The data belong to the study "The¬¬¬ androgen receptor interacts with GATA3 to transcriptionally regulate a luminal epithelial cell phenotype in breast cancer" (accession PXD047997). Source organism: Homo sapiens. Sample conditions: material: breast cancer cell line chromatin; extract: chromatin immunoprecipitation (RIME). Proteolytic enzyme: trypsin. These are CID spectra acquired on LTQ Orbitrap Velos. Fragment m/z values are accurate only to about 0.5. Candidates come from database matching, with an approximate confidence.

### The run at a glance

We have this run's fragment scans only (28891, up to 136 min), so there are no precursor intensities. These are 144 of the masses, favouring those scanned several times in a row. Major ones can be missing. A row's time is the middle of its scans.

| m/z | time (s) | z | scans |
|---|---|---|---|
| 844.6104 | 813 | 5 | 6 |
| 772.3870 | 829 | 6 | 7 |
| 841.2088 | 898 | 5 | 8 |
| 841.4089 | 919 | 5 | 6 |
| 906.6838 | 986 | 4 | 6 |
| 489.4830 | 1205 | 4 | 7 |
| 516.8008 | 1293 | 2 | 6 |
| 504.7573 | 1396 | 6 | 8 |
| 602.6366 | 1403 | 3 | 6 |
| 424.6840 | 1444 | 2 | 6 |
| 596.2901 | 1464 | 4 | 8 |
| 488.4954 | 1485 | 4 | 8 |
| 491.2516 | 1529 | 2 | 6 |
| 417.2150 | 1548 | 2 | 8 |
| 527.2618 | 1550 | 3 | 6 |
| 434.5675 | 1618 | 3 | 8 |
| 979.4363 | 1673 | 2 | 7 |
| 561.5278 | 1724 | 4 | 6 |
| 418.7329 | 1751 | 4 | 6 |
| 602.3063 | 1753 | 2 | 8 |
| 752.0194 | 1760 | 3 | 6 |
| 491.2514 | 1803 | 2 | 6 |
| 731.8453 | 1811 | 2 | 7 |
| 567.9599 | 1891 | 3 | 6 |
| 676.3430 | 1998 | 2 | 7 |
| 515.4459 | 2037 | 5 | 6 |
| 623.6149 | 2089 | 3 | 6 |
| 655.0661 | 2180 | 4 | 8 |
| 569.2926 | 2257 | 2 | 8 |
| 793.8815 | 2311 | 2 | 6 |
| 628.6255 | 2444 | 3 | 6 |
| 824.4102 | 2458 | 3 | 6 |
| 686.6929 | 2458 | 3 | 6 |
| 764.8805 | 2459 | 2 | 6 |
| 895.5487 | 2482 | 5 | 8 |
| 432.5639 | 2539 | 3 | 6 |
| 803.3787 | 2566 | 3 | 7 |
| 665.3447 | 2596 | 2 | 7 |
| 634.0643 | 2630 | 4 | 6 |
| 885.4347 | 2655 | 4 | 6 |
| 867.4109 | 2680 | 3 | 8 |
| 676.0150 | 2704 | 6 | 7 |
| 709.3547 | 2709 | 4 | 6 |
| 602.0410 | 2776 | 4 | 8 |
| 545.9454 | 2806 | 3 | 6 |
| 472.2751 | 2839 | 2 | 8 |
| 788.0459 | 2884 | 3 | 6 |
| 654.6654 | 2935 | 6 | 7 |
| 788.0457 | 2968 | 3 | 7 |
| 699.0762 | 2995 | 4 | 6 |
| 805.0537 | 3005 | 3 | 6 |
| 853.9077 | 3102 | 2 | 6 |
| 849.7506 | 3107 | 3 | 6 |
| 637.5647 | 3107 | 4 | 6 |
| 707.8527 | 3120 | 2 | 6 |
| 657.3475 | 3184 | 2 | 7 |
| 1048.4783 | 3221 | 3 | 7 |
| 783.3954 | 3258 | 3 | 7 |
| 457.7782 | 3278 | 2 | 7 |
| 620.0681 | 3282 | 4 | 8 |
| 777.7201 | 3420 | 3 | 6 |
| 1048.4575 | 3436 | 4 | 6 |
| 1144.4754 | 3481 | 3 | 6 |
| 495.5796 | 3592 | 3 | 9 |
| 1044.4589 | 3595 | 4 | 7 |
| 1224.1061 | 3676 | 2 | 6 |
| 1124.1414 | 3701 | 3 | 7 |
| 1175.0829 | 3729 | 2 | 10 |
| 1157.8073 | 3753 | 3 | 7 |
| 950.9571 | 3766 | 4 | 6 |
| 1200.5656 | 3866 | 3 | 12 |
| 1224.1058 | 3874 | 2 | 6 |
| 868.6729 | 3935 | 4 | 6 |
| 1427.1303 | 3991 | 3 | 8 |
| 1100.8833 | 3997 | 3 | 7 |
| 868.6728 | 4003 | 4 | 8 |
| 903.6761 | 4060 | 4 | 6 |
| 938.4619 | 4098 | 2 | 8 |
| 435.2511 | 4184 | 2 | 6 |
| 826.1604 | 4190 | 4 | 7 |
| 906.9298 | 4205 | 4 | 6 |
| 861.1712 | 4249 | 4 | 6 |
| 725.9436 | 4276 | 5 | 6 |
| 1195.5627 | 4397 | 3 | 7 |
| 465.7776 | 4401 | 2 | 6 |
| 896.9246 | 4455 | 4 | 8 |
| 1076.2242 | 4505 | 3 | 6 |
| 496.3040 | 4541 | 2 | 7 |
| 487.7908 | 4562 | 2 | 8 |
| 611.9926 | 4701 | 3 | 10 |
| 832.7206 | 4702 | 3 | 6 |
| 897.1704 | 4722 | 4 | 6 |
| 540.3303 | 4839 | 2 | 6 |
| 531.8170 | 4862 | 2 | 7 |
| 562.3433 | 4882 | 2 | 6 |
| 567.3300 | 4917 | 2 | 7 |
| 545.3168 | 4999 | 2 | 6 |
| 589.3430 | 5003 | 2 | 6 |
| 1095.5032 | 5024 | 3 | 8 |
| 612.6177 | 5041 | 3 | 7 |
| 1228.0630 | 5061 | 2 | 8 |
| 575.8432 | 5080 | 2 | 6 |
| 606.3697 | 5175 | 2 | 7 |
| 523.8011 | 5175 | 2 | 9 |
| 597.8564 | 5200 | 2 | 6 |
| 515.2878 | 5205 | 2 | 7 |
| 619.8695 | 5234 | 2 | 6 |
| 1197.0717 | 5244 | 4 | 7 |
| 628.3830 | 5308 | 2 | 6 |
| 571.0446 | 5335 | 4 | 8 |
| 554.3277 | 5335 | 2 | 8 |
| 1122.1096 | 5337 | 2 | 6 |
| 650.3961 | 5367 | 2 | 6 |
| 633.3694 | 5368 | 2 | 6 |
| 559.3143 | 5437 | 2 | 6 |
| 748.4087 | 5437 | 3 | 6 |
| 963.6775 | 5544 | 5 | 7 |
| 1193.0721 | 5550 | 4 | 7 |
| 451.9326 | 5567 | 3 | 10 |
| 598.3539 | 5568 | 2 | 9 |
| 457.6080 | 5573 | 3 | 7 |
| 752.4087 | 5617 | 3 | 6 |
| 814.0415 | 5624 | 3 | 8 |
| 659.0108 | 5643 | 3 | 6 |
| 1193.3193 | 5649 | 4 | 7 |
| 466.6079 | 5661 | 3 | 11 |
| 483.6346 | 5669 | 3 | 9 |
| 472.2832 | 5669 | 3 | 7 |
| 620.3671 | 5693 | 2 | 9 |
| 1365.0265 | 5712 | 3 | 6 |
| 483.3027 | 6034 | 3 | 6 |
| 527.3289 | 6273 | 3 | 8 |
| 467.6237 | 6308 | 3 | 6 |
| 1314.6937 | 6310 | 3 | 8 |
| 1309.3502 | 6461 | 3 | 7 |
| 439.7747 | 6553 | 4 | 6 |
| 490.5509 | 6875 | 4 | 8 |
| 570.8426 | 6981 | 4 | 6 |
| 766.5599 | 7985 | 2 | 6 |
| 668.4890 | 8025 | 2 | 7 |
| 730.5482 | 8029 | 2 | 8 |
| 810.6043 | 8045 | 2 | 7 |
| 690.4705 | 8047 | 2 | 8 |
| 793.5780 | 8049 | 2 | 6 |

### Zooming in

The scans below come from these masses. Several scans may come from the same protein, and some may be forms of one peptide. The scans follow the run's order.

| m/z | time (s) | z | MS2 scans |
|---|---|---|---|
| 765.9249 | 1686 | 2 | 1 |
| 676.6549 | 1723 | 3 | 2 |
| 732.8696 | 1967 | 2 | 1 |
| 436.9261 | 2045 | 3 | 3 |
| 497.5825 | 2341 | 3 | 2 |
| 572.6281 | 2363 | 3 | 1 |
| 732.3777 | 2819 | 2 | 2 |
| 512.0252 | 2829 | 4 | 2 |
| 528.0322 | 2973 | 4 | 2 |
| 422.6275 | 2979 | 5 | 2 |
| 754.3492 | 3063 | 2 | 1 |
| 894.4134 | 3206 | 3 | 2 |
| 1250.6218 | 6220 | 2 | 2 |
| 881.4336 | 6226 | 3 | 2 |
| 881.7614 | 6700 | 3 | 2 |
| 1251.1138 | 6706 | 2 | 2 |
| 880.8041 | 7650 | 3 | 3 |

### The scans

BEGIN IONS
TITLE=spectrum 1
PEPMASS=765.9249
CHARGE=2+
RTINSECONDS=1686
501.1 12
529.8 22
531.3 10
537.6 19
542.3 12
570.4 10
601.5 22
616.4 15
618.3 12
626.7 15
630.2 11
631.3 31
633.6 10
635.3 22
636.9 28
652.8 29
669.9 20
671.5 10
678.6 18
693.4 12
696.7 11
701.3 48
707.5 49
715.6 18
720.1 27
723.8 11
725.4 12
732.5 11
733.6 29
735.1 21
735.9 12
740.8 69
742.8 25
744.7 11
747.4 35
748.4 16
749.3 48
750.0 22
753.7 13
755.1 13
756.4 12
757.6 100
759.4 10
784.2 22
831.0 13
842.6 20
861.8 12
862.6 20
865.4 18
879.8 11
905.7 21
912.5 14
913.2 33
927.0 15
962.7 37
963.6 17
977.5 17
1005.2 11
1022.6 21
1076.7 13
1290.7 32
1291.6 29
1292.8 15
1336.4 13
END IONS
Annotated peaks: no ion series assigned
Putative peptide: no confident match

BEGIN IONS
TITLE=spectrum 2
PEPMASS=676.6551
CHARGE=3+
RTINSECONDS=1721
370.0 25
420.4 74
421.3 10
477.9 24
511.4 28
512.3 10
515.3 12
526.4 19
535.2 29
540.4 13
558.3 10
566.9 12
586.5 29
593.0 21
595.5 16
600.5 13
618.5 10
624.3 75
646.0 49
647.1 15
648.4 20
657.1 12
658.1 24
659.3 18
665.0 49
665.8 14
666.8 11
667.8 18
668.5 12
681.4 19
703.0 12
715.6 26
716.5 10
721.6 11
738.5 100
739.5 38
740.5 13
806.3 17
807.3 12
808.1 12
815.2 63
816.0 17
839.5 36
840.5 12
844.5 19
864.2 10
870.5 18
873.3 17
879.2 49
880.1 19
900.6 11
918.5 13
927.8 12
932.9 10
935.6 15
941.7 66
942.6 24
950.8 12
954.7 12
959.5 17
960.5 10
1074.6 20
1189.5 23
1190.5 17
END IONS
Annotated peaks:
m/z 511.4: y4
m/z 624.3: y5 +I
m/z 681.4: y6 +G
m/z 738.5: y7 +G
m/z 839.5: y8 +T
m/z 420.4: y8++
m/z 954.7: y9 +D
m/z 477.9: y9++
m/z 535.2: y10++ +D
m/z 593.0: y11++ +D
m/z 815.2: y15++
m/z 879.2: y16++ +K
m/z 935.6: y17++ +I
m/z 515.3: b5
m/z 715.6: b7 +AE
m/z 844.5: b8 +E
m/z 959.5: b9 +D
m/z 1074.6: b10 +D
m/z 1189.5: b11 +D
m/z 595.5: b11++
m/z 646.0: b12++ +T
m/z 703.0: b14++ +GG
m/z 873.3: b17++ +INL
m/z 941.7: b18++ +H
m/z 512.3: y4 M+1
m/z 716.5: b7 M+1
m/z 739.5: y7 M+1
m/z 840.5: y8 M+1
m/z 960.5: b9 M+1
m/z 1190.5: b11 M+1
Putative peptide: SAIKDAEEDDDTGGINLHK (prob. 99%)

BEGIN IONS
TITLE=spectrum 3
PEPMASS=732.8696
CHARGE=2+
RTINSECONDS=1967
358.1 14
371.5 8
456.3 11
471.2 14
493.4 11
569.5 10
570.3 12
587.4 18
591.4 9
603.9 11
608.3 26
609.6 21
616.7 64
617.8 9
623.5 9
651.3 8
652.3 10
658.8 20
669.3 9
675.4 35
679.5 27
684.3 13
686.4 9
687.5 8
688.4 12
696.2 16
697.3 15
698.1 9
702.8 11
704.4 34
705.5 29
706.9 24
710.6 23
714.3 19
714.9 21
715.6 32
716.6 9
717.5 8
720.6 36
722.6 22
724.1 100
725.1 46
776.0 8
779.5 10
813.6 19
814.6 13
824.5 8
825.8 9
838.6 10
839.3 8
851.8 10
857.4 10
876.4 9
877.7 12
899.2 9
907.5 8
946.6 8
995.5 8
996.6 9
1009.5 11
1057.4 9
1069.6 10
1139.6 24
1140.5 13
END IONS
Annotated peaks:
m/z 493.4: y4
m/z 608.3: y5 +N(+0.98)
m/z 679.5: y6 +A
m/z 907.5: y8 +EV
m/z 675.4: y12++
m/z 358.1: b3 +DNQ
m/z 471.2: b4 +L
m/z 857.4: b8
m/z 669.3: b6-H2O
m/z 724.1: p-H2O++
Putative peptide: DNQLSEVAN(+0.98)KFAK (prob. 98%)

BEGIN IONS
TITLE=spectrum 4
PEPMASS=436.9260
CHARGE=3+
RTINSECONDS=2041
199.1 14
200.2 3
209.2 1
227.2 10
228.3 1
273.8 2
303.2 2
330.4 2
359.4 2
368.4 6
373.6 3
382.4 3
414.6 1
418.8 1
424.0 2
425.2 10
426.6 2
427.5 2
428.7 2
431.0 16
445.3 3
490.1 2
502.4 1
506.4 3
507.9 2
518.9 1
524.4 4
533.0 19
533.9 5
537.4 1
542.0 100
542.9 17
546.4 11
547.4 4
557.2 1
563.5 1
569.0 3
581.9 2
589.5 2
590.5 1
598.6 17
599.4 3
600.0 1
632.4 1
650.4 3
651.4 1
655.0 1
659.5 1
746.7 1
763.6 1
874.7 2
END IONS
Annotated peaks:
m/z 445.3: y4
m/z 546.4: y5 +T
m/z 330.4: y6++ +L
m/z 542.0: y11++
m/z 598.6: y12++ +I
m/z 227.2: b2 +LI
m/z 650.4: b7
m/z 382.4: b8++ +L
m/z 533.0: y11-H2O++
m/z 589.5: y12-H2O++
m/z 199.1: a2
m/z 431.0: p-H2O+++
m/z 547.4: y5 M+1
m/z 651.4: b7 M+1
Putative peptide: LIAHAGSLTNLAK (prob. 99%)

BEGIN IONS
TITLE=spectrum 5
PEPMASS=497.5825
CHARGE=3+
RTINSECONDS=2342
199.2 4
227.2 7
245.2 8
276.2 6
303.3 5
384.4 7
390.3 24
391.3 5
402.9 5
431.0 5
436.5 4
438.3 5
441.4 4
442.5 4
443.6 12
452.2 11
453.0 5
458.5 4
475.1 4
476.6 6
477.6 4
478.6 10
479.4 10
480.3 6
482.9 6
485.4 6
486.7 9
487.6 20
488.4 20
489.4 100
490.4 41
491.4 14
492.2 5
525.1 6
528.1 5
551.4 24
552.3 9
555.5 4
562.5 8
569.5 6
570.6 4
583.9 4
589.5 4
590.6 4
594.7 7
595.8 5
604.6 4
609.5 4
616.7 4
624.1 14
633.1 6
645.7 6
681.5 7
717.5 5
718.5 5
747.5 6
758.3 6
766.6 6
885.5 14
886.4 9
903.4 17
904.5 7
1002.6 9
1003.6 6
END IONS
Annotated peaks:
m/z 303.3: y2 +QR
m/z 390.3: y3 +S
m/z 489.4: y4 +V
m/z 245.2: y4++
m/z 402.9: y7++ +DTV
m/z 227.2: b2 +IL
m/z 903.4: b8
m/z 452.2: b8++
m/z 1002.6: b9 +V
m/z 551.4: b10++ +V
m/z 624.1: y11-H2O++
m/z 885.5: b8-H2O
m/z 443.6: b8-H2O++
m/z 391.3: y3 M+1
m/z 490.4: y4 M+1
m/z 886.4: b8-H2O M+1
m/z 904.5: b8 M+1
m/z 1003.6: b9 M+1
Putative peptide: ILDDTEDTVVSQR (prob. 99%)

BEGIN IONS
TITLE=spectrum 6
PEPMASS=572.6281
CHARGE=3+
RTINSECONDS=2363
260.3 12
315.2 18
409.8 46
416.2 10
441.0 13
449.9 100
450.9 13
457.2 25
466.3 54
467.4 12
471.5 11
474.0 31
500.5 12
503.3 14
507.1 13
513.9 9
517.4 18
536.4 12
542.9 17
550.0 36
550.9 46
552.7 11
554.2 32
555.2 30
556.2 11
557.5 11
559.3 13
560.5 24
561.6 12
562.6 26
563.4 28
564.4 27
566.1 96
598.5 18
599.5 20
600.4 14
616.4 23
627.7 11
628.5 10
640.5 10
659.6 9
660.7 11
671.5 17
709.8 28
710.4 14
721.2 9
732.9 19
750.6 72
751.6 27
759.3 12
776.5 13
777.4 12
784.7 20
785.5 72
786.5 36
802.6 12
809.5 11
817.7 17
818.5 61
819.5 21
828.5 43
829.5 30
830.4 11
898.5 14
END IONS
Annotated peaks:
m/z 260.3: y2 +IK
m/z 503.3: y4 +QD
m/z 616.4: y5 +I
m/z 818.5: y7 +N(+0.98)S
m/z 409.8: y7++
m/z 466.3: y8++ +I
m/z 315.2: b3 +SKV
m/z 559.3: b5 +ED
m/z 898.5: b8 +PEI
m/z 449.9: b8++
m/z 550.9: b10++ +N(+0.98)S
m/z 671.5: b12++ +IQ
m/z 785.5: b7 or b14++
m/z 819.5: y7 M+1
Putative peptide: SKVEDPEIN(+0.98)SIQDIK (prob. 95%)

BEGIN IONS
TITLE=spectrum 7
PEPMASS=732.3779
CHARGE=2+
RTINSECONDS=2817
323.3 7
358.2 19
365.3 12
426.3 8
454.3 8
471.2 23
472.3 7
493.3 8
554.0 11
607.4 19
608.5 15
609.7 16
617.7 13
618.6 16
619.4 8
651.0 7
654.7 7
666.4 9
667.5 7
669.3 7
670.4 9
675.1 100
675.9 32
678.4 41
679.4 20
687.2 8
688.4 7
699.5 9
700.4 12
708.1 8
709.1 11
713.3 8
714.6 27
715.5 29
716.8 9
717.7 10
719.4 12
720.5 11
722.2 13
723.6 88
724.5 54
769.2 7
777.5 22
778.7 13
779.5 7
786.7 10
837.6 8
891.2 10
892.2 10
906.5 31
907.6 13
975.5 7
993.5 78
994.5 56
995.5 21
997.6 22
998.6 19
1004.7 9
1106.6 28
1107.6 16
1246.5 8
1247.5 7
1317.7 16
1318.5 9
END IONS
Against scan 3, the neutral mass is about 0.98 Da lighter. Recurring here: scan 3's b3, b4, y4 and y12++.
Annotated peaks:
m/z 365.3: y3 +FAK
m/z 493.3: y4 +K
m/z 607.4: y5 +N
m/z 678.4: y6 +A
m/z 777.5: y7 +V
m/z 906.5: y8 +E
m/z 993.5: y9 +S
m/z 1106.6: y10 +L
m/z 554.0: y10++
m/z 675.1: y12++ +NQ
m/z 358.2: b3 +DNQ
m/z 471.2: b4 +L
m/z 687.2: b6 +SE
m/z 1317.7: b12
m/z 975.5: y9-H2O
m/z 454.3: b4-NH3
m/z 669.3: b6-H2O
m/z 670.4: b6-NH3
m/z 769.2: b7-NH3
m/z 723.6: p-H2O++
m/z 472.3: b4 M+1
m/z 679.4: y6 M+1
m/z 778.7: y7 M+1
m/z 907.6: y8 M+1
m/z 994.5: y9 M+1
m/z 1107.6: y10 M+1
m/z 1318.5: b12 M+1
Putative peptide: DNQLSEVANKFAK (prob. 99%)

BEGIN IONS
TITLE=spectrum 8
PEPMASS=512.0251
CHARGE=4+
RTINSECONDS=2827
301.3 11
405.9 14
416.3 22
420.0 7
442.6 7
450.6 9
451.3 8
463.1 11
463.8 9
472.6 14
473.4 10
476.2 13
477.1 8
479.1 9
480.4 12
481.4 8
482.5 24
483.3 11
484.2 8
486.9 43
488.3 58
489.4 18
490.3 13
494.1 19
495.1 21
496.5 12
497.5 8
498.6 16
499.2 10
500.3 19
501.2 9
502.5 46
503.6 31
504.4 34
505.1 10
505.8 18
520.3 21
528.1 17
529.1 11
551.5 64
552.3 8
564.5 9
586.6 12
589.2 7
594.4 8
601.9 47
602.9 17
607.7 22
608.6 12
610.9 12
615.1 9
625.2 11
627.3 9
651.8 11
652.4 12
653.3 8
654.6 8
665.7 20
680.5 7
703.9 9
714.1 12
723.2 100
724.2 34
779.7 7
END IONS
Annotated peaks:
m/z 451.3: y8++
m/z 486.9: y9++ +A
m/z 551.5: y10++ +E
m/z 723.2: y13++ +N(+0.98)DL
m/z 779.7: y14++ +L
m/z 488.3: b4
m/z 301.3: b5++ +L
m/z 489.4: b4 M+1
Putative peptide: KPYVLN(+0.98)DLEAEASLPEKK (prob. 70%)

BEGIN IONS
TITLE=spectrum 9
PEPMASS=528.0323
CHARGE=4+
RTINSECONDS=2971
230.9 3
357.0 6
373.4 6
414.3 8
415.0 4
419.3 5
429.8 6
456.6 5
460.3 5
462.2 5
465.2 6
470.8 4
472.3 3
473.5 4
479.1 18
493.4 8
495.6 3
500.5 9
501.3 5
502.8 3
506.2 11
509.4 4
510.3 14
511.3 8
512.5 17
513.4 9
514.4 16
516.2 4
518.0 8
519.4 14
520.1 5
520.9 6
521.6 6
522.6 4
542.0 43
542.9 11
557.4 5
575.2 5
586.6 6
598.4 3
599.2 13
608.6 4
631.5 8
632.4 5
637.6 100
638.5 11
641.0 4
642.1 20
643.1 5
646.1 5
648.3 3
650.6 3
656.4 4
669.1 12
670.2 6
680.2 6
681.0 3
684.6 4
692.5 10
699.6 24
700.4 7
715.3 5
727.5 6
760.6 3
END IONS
Annotated peaks:
m/z 460.3: y3 +RER
m/z 493.4: y8++
m/z 542.0: y9++ +P
m/z 642.1: y11++ +SL
m/z 699.6: y12++ +D
m/z 599.2: y15+++ +FIH
m/z 637.6: y16+++ +D
m/z 462.2: b4
m/z 514.4: b9++
m/z 512.5: y13+++ or b14+++
Putative peptide: AKDFIHDSLPPVLTDRER (prob. 99%)

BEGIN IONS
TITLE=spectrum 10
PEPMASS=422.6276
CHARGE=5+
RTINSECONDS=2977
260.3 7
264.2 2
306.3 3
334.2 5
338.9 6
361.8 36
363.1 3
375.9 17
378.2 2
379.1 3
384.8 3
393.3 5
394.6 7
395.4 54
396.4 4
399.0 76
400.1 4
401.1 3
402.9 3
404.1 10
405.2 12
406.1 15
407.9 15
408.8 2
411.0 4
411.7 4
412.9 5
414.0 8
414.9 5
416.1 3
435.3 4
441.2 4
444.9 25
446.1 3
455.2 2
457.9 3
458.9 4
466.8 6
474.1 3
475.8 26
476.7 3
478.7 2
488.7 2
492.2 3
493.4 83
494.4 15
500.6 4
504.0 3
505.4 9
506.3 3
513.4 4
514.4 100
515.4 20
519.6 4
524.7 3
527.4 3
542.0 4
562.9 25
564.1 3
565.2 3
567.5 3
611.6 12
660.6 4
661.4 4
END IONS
Annotated peaks:
m/z 395.4: y6++
m/z 444.9: y7++ +V
m/z 493.4: y8++ +P
m/z 361.8: y9+++ +P
m/z 514.4: b9++
m/z 562.9: b10++ +P
m/z 375.9: b10+++
m/z 611.6: b11++ +P
m/z 407.9: b11+++
m/z 505.4: b9-H2O++
Putative peptide: AKDFIHDSLPPVLTDRER (prob. 90%)

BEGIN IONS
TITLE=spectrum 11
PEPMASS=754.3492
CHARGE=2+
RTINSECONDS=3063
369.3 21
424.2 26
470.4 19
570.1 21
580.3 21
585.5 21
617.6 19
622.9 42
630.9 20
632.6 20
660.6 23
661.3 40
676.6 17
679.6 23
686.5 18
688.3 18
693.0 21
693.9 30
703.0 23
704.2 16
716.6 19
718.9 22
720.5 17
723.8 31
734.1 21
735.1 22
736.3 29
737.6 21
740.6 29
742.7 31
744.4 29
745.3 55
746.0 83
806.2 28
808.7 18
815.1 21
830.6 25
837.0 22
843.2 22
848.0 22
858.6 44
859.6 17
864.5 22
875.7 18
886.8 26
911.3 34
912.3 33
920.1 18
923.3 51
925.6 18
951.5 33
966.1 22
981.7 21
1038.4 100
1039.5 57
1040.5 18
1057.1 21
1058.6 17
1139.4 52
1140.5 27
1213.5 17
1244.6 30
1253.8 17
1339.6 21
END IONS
Annotated peaks:
m/z 580.3: y4
m/z 923.3: y7 +DEV
m/z 1038.4: y8 +N(+0.98)
m/z 1139.4: y9 +T
m/z 1339.6: y11 +SL
m/z 718.9: y12++ +P
m/z 369.3: b4
m/z 470.4: b5 +T
m/z 661.3: y5-H2O or y11-H2O++
m/z 745.3: p-H2O++
m/z 1039.5: y8 M+1
m/z 1140.5: y9 M+1
Putative peptide: APSLTN(+0.98)DEVEEFR (prob. 99%)

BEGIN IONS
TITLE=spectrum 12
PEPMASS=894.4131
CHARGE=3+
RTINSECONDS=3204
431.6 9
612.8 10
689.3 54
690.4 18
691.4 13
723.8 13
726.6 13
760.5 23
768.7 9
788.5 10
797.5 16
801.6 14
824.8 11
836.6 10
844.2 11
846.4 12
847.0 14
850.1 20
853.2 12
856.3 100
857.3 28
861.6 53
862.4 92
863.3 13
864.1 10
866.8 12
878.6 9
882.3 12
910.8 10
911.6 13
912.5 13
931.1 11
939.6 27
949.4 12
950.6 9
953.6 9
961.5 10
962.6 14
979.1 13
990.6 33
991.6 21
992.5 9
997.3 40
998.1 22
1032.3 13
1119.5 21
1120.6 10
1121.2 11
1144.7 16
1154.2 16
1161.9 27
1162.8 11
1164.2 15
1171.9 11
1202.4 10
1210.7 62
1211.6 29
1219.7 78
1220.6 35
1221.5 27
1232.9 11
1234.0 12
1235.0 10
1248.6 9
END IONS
Annotated peaks:
m/z 689.3: y7
m/z 760.5: y8 +A
m/z 861.6: y9 +T
m/z 990.6: y10 +E
m/z 801.6: y15++
m/z 836.6: b7
m/z 961.5: b16++
m/z 997.3: b17++ +A
m/z 1219.7: b22++
m/z 797.5: b14-H3PO4++
m/z 1210.7: b22-H2O++
m/z 1119.5: b20++ or y11
m/z 991.6: y10 M+1
Putative peptide: KSFSKEELMSS(+79.97)DLEETAGSTSIPK (prob. 45%); else KSFSKEELMS(+79.97)SDLEETAGSTSIPK (prob. 45%)
The site of the modification is ambiguous.

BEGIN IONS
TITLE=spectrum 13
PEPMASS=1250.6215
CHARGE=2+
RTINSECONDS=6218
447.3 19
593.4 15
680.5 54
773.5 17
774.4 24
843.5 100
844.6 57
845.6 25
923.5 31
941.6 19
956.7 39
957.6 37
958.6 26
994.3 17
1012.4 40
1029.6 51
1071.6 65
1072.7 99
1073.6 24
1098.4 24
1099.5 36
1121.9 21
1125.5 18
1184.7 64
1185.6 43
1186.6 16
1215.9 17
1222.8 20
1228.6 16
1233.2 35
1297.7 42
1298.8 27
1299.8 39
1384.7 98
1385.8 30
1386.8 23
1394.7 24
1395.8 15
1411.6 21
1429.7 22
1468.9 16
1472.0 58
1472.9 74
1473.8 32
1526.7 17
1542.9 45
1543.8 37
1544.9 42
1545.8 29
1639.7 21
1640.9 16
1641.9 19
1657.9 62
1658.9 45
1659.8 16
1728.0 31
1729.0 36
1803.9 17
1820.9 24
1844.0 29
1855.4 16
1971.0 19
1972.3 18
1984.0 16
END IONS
Annotated peaks:
m/z 593.4: y4
m/z 680.5: y5 +S
m/z 843.5: y6 +Y
m/z 956.7: y7 +I
m/z 1071.6: y8 +D
m/z 1184.7: y9 +L
m/z 1297.7: y10 +L
m/z 1384.7: y11 +S
m/z 1472.0: y12 +S
m/z 1542.9: y13 +A
m/z 1728.0: y15 +AN
m/z 1971.0: y17 +QD
m/z 773.5: b8
m/z 1029.6: b11 +ANA
m/z 1429.7: b15
m/z 1544.9: b16 +D
m/z 1657.9: b17 +I
m/z 1820.9: b18 +Y
m/z 941.6: b10-NH3
m/z 1098.4: b12-H2O
m/z 1411.6: b15-H2O
m/z 1526.7: b16-H2O
m/z 1803.9: b18-NH3
m/z 1185.6: y9 M+1
m/z 1385.8: y11 M+1
m/z 1543.8: y13 M+1
m/z 1545.8: b16 M+1
m/z 1658.9: b17 M+1
m/z 1729.0: y15 M+1
Putative peptide: ATGATQQDANASSLLDIYSFWLK (prob. 99%)

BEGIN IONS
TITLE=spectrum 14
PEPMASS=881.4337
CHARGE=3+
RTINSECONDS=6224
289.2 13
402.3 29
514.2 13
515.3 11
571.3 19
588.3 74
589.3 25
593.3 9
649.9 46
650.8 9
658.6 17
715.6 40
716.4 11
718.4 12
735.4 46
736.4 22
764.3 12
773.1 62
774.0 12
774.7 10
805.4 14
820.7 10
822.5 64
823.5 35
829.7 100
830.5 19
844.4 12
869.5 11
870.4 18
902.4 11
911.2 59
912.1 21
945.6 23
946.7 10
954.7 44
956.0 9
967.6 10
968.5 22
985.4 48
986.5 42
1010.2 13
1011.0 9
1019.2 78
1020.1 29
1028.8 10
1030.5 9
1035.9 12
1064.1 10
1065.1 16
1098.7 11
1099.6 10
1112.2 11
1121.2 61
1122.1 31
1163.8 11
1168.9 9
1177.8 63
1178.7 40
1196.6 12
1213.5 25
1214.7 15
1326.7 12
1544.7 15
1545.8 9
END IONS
Annotated peaks:
m/z 289.2: y2 +NR
m/z 588.3: y4 +WL
m/z 735.4: y5 +F
m/z 822.5: y6 +S
m/z 985.4: y7 +Y
m/z 1098.7: y8 +I
m/z 1213.5: y9 +D
m/z 1326.7: y10 +L
m/z 844.4: b9
m/z 715.6: b15++
m/z 1544.7: b16 +D
m/z 773.1: b16++
m/z 829.7: b17++ +I
m/z 911.2: b18++ +Y
m/z 954.7: b19++ +S
m/z 1177.8: b22++ +FWL
m/z 571.3: y4-NH3
m/z 718.4: y5-NH3
m/z 805.4: y6-NH3
m/z 967.6: y7-H2O
m/z 968.5: y7-NH3
m/z 1196.6: y9-NH3
m/z 593.3: b13-H2O++
m/z 649.9: b14-H2O++
m/z 820.7: b17-H2O++
m/z 945.6: b19-H2O++
m/z 1019.2: b20-H2O++
m/z 402.3: y3 or b5
m/z 764.3: y12++ or b16-H2O++
m/z 1112.2: b21-H2O++ or y19-H2O++
m/z 1121.2: y19++ or b21++
m/z 589.3: y4 M+1
m/z 736.4: y5 M+1
m/z 823.5: y6 M+1
m/z 1214.7: y9 M+1
m/z 1545.8: b16 M+1
Putative peptide: ATGATQQDANASSLLDIYSFWLNR (prob. 99%)

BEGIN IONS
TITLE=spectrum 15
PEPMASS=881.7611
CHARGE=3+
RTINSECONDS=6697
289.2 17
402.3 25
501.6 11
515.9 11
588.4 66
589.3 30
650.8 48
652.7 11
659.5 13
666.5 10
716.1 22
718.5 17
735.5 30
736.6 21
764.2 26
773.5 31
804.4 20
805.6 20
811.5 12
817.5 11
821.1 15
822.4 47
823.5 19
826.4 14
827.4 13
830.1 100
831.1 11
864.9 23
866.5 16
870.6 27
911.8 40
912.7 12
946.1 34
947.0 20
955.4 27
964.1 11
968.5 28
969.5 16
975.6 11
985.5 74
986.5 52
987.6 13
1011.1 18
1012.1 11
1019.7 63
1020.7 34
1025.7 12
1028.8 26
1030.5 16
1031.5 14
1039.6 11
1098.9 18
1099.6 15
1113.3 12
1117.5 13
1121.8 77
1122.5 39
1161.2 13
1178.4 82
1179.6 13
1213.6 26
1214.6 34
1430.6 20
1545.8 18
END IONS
Relative to scan 14, the neutral mass is about 0.98 Da heavier. Shared peaks include scan 14's b16++, b17++, y2, y4, y5, y6, y7 and y9.
Annotated peaks:
m/z 289.2: y2 +NR
m/z 588.4: y4 +WL
m/z 735.5: y5 +F
m/z 822.4: y6 +S
m/z 985.5: y7 +Y
m/z 1213.6: y9 +DI
m/z 764.2: y12++ +SLL
m/z 1030.5: b11
m/z 1117.5: b12 +S
m/z 659.5: b14++ +SL
m/z 1430.6: b15 +L
m/z 716.1: b15++
m/z 1545.8: b16 +D
m/z 773.5: b16++
m/z 830.1: b17++ +I
m/z 911.8: b18++ +Y
m/z 1028.8: b20++ +SF
m/z 1178.4: b22++ +WL
m/z 718.5: y5-NH3
m/z 804.4: y6-H2O
m/z 968.5: y7-NH3
m/z 826.4: b9-H2O
m/z 821.1: b17-H2O++
m/z 946.1: b19-H2O++
m/z 1019.7: b20-H2O++
m/z 402.3: y3 or b5
m/z 1121.8: y19++ or b21++
m/z 589.3: y4 M+1
m/z 823.5: y6 M+1
m/z 969.5: y7-NH3 M+1
m/z 986.5: y7 M+1
Putative peptide: ATGATQQDAN(+0.98)ASSLLDIYSFWLNR (prob. 60%); else ATGATQQ(+0.98)DANASSLLDIYSFWLNR (prob. 10%); else ATGATQ(+0.98)QDANASSLLDIYSFWLNR (prob. 10%)
The site of the modification is ambiguous.

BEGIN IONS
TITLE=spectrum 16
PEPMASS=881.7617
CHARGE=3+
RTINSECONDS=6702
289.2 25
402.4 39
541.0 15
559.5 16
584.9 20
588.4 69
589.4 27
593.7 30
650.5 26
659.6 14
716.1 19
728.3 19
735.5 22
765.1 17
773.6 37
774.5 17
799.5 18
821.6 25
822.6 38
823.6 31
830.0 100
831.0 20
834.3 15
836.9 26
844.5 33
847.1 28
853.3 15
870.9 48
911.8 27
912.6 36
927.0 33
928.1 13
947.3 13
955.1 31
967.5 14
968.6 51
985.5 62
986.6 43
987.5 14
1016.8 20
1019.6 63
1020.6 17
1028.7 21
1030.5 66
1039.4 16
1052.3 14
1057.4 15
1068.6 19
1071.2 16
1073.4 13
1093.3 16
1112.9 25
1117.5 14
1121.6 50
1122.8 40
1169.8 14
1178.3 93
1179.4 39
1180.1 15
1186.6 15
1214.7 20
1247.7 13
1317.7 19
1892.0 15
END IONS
Compared with scan 14, this peptide measures about 0.98 Da heavier. Shared peaks include scan 14's b17++, b19++, b22++, y2, y4, y5, y6 and y7.
Annotated peaks:
m/z 289.2: y2 +NR
m/z 402.4: y3 +L
m/z 588.4: y4 +W
m/z 735.5: y5 +F
m/z 822.6: y6 +S
m/z 985.5: y7 +Y
m/z 844.5: b9
m/z 1030.5: b11 +N(+0.98)A
m/z 1117.5: b12 +S
m/z 559.5: b12++
m/z 1317.7: b14 +SL
m/z 659.6: b14++
m/z 716.1: b15++ +L
m/z 830.0: b17++ +DI
m/z 911.8: b18++ +Y
m/z 955.1: b19++ +S
m/z 1028.7: b20++ +F
m/z 1178.3: b22++ +WL
m/z 967.5: y7-H2O
m/z 968.6: y7-NH3
m/z 1186.6: b13-H2O
m/z 650.5: b14-H2O++
m/z 1019.6: b20-H2O++
m/z 773.6: b16++ or b8
m/z 1112.9: b21-H2O++ or y19-H2O++
m/z 1121.6: y19++ or b21++
m/z 589.4: y4 M+1
m/z 986.6: y7 M+1
Putative peptide: ATGATQQDAN(+0.98)ASSLLDIYSFWLNR (prob. 65%); else ATGATQQ(+0.98)DANASSLLDIYSFWLNR (prob. 15%); else ATGATQ(+0.98)QDANASSLLDIYSFWLNR (prob. 10%)
The site of the modification is ambiguous.

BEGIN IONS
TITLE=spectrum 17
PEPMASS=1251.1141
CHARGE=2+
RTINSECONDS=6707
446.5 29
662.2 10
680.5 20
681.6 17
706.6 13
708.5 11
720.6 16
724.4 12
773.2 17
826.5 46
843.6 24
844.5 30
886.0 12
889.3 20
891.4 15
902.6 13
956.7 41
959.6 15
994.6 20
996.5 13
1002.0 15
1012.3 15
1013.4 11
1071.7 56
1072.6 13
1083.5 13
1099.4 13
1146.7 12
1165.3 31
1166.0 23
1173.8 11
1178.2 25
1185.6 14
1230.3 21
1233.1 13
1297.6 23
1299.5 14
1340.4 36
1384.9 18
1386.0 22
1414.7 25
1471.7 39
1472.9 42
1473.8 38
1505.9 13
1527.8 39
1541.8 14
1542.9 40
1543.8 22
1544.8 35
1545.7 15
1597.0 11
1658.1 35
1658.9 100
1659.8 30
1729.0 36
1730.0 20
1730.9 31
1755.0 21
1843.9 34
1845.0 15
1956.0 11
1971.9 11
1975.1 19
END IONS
Compared with scan 13, this peptide measures about 0.99 Da heavier. Recurring here: scan 13's y5, y6, y7, y8, y10, y11, y12 and y13.
Annotated peaks:
m/z 446.5: y3 +WLK
m/z 680.5: y5 +SF
m/z 843.6: y6 +Y
m/z 956.7: y7 +I
m/z 1071.7: y8 +D
m/z 1297.6: y10 +LL
m/z 1384.9: y11 +S
m/z 1471.7: y12 +S
m/z 1542.9: y13 +A
m/z 1658.1: y14 +N(+0.98)
m/z 1729.0: y15 +A
m/z 1843.9: y16 +D
m/z 1971.9: y17 +Q
m/z 1165.3: y21++
m/z 773.2: b8
m/z 844.5: b9 +A
m/z 959.6: b10 +N(+0.98)
m/z 1658.9: b17
m/z 826.5: b9-H2O
m/z 1527.8: b16-H2O
m/z 1072.6: y8 M+1
m/z 1543.8: y13 M+1
m/z 1659.8: b17 M+1
m/z 1730.0: y15 M+1
m/z 1845.0: y16 M+1
Putative peptide: ATGATQQDAN(+0.98)ASSLLDIYSFWLK (prob. 98%)

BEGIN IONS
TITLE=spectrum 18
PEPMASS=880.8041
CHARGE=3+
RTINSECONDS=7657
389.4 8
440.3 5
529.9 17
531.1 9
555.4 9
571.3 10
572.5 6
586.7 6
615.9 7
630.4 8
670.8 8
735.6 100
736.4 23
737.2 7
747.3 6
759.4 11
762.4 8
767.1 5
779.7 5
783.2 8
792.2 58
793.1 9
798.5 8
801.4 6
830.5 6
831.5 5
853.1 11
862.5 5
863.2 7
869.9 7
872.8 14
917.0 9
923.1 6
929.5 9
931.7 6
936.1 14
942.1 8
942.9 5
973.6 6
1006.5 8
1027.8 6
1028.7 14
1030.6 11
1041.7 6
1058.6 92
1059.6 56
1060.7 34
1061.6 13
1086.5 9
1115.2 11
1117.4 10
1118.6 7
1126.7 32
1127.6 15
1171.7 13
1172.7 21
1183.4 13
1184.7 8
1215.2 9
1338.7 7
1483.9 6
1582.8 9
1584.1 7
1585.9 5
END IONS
Annotated peaks:
m/z 389.4: y3 +LEK
m/z 630.4: y5 +QL
m/z 759.4: y6 +E
m/z 830.5: y7 +A
m/z 1058.6: y9 +PM
m/z 529.9: y9++
m/z 1171.7: y10 +L
m/z 929.5: b9
m/z 571.3: b11++ +VL
m/z 735.6: b14++ +SQL
m/z 1582.8: b15 +L
m/z 792.2: b15++
m/z 1126.7: b21++
m/z 1183.4: b22++ +L
m/z 1338.7: b13-H2O
m/z 1059.6: y9 M+1
Putative peptide: VLQGVN(+0.98)GEMVLSQLLPMAEQLLEK (prob. 80%); else VLQ(+0.98)GVNGEMVLSQLLPMAEQLLEK (prob. 5%)
The site of the modification is ambiguous.

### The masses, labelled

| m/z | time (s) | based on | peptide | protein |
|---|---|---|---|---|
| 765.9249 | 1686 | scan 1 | no label | - |
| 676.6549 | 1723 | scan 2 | SAIKDAEEDDDTGGINLHK | DDX10 |
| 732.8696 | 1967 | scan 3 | DNQLSEVAN(+0.98)KFAK | NOLC1 |
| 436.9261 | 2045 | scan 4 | LIAHAGSLTNLAK | NOP56 |
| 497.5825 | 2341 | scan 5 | ILDDTEDTVVSQR | RBM34 |
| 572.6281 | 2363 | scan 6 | SKVEDPEIN(+0.98)SIQDIK | PDCD11 |
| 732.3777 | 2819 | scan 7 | DNQLSEVANKFAK | NOLC1 |
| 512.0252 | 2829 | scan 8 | KPYVLN(+0.98)DLEAEASLPEKK (uncertain) | NOP16, if the peptide is right |
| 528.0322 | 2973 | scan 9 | AKDFIHDSLPPVLTDRER | RIOX1 |
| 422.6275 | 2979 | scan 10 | AKDFIHDSLPPVLTDRER | RIOX1 |
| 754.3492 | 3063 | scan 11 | APSLTN(+0.98)DEVEEFR | DDX10 |
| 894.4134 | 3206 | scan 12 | KSFSKEELMSS(+79.97)DLEETAGSTSIPK (site uncertain) | NOP56 |
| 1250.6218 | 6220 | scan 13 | ATGATQQDANASSLLDIYSFWLK | NOLC1 |
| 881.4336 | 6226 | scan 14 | ATGATQQDANASSLLDIYSFWLNR | a variant or close relative of NOLC1 |
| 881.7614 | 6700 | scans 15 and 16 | ATGATQQDAN(+0.98)ASSLLDIYSFWLNR (site uncertain) | a variant or close relative of NOLC1 |
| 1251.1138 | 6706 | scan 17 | ATGATQQDAN(+0.98)ASSLLDIYSFWLK | NOLC1 |
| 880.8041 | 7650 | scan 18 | VLQGVN(+0.98)GEMVLSQLLPMAEQLLEK (site uncertain) | HEATR1 |

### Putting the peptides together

- Scans 2 and 11: 2 peptides of Probable ATP-dependent RNA helicase DDX10 (DDX10, Q13206). These scans cover residues 537-549 and 706-724 of its 875 residues.
- Scans 3, 7, 13, 14, 15, 16 and 17: 3 peptides of Nucleolar and coiled-body phosphoprotein 1 (NOLC1, Q14978) or of its close relatives.
- Scans 4 and 12: 2 peptides of Nucleolar protein 56 (NOP56, O00567). These scans cover residues 308-320 and 510-533 of its 594 residues.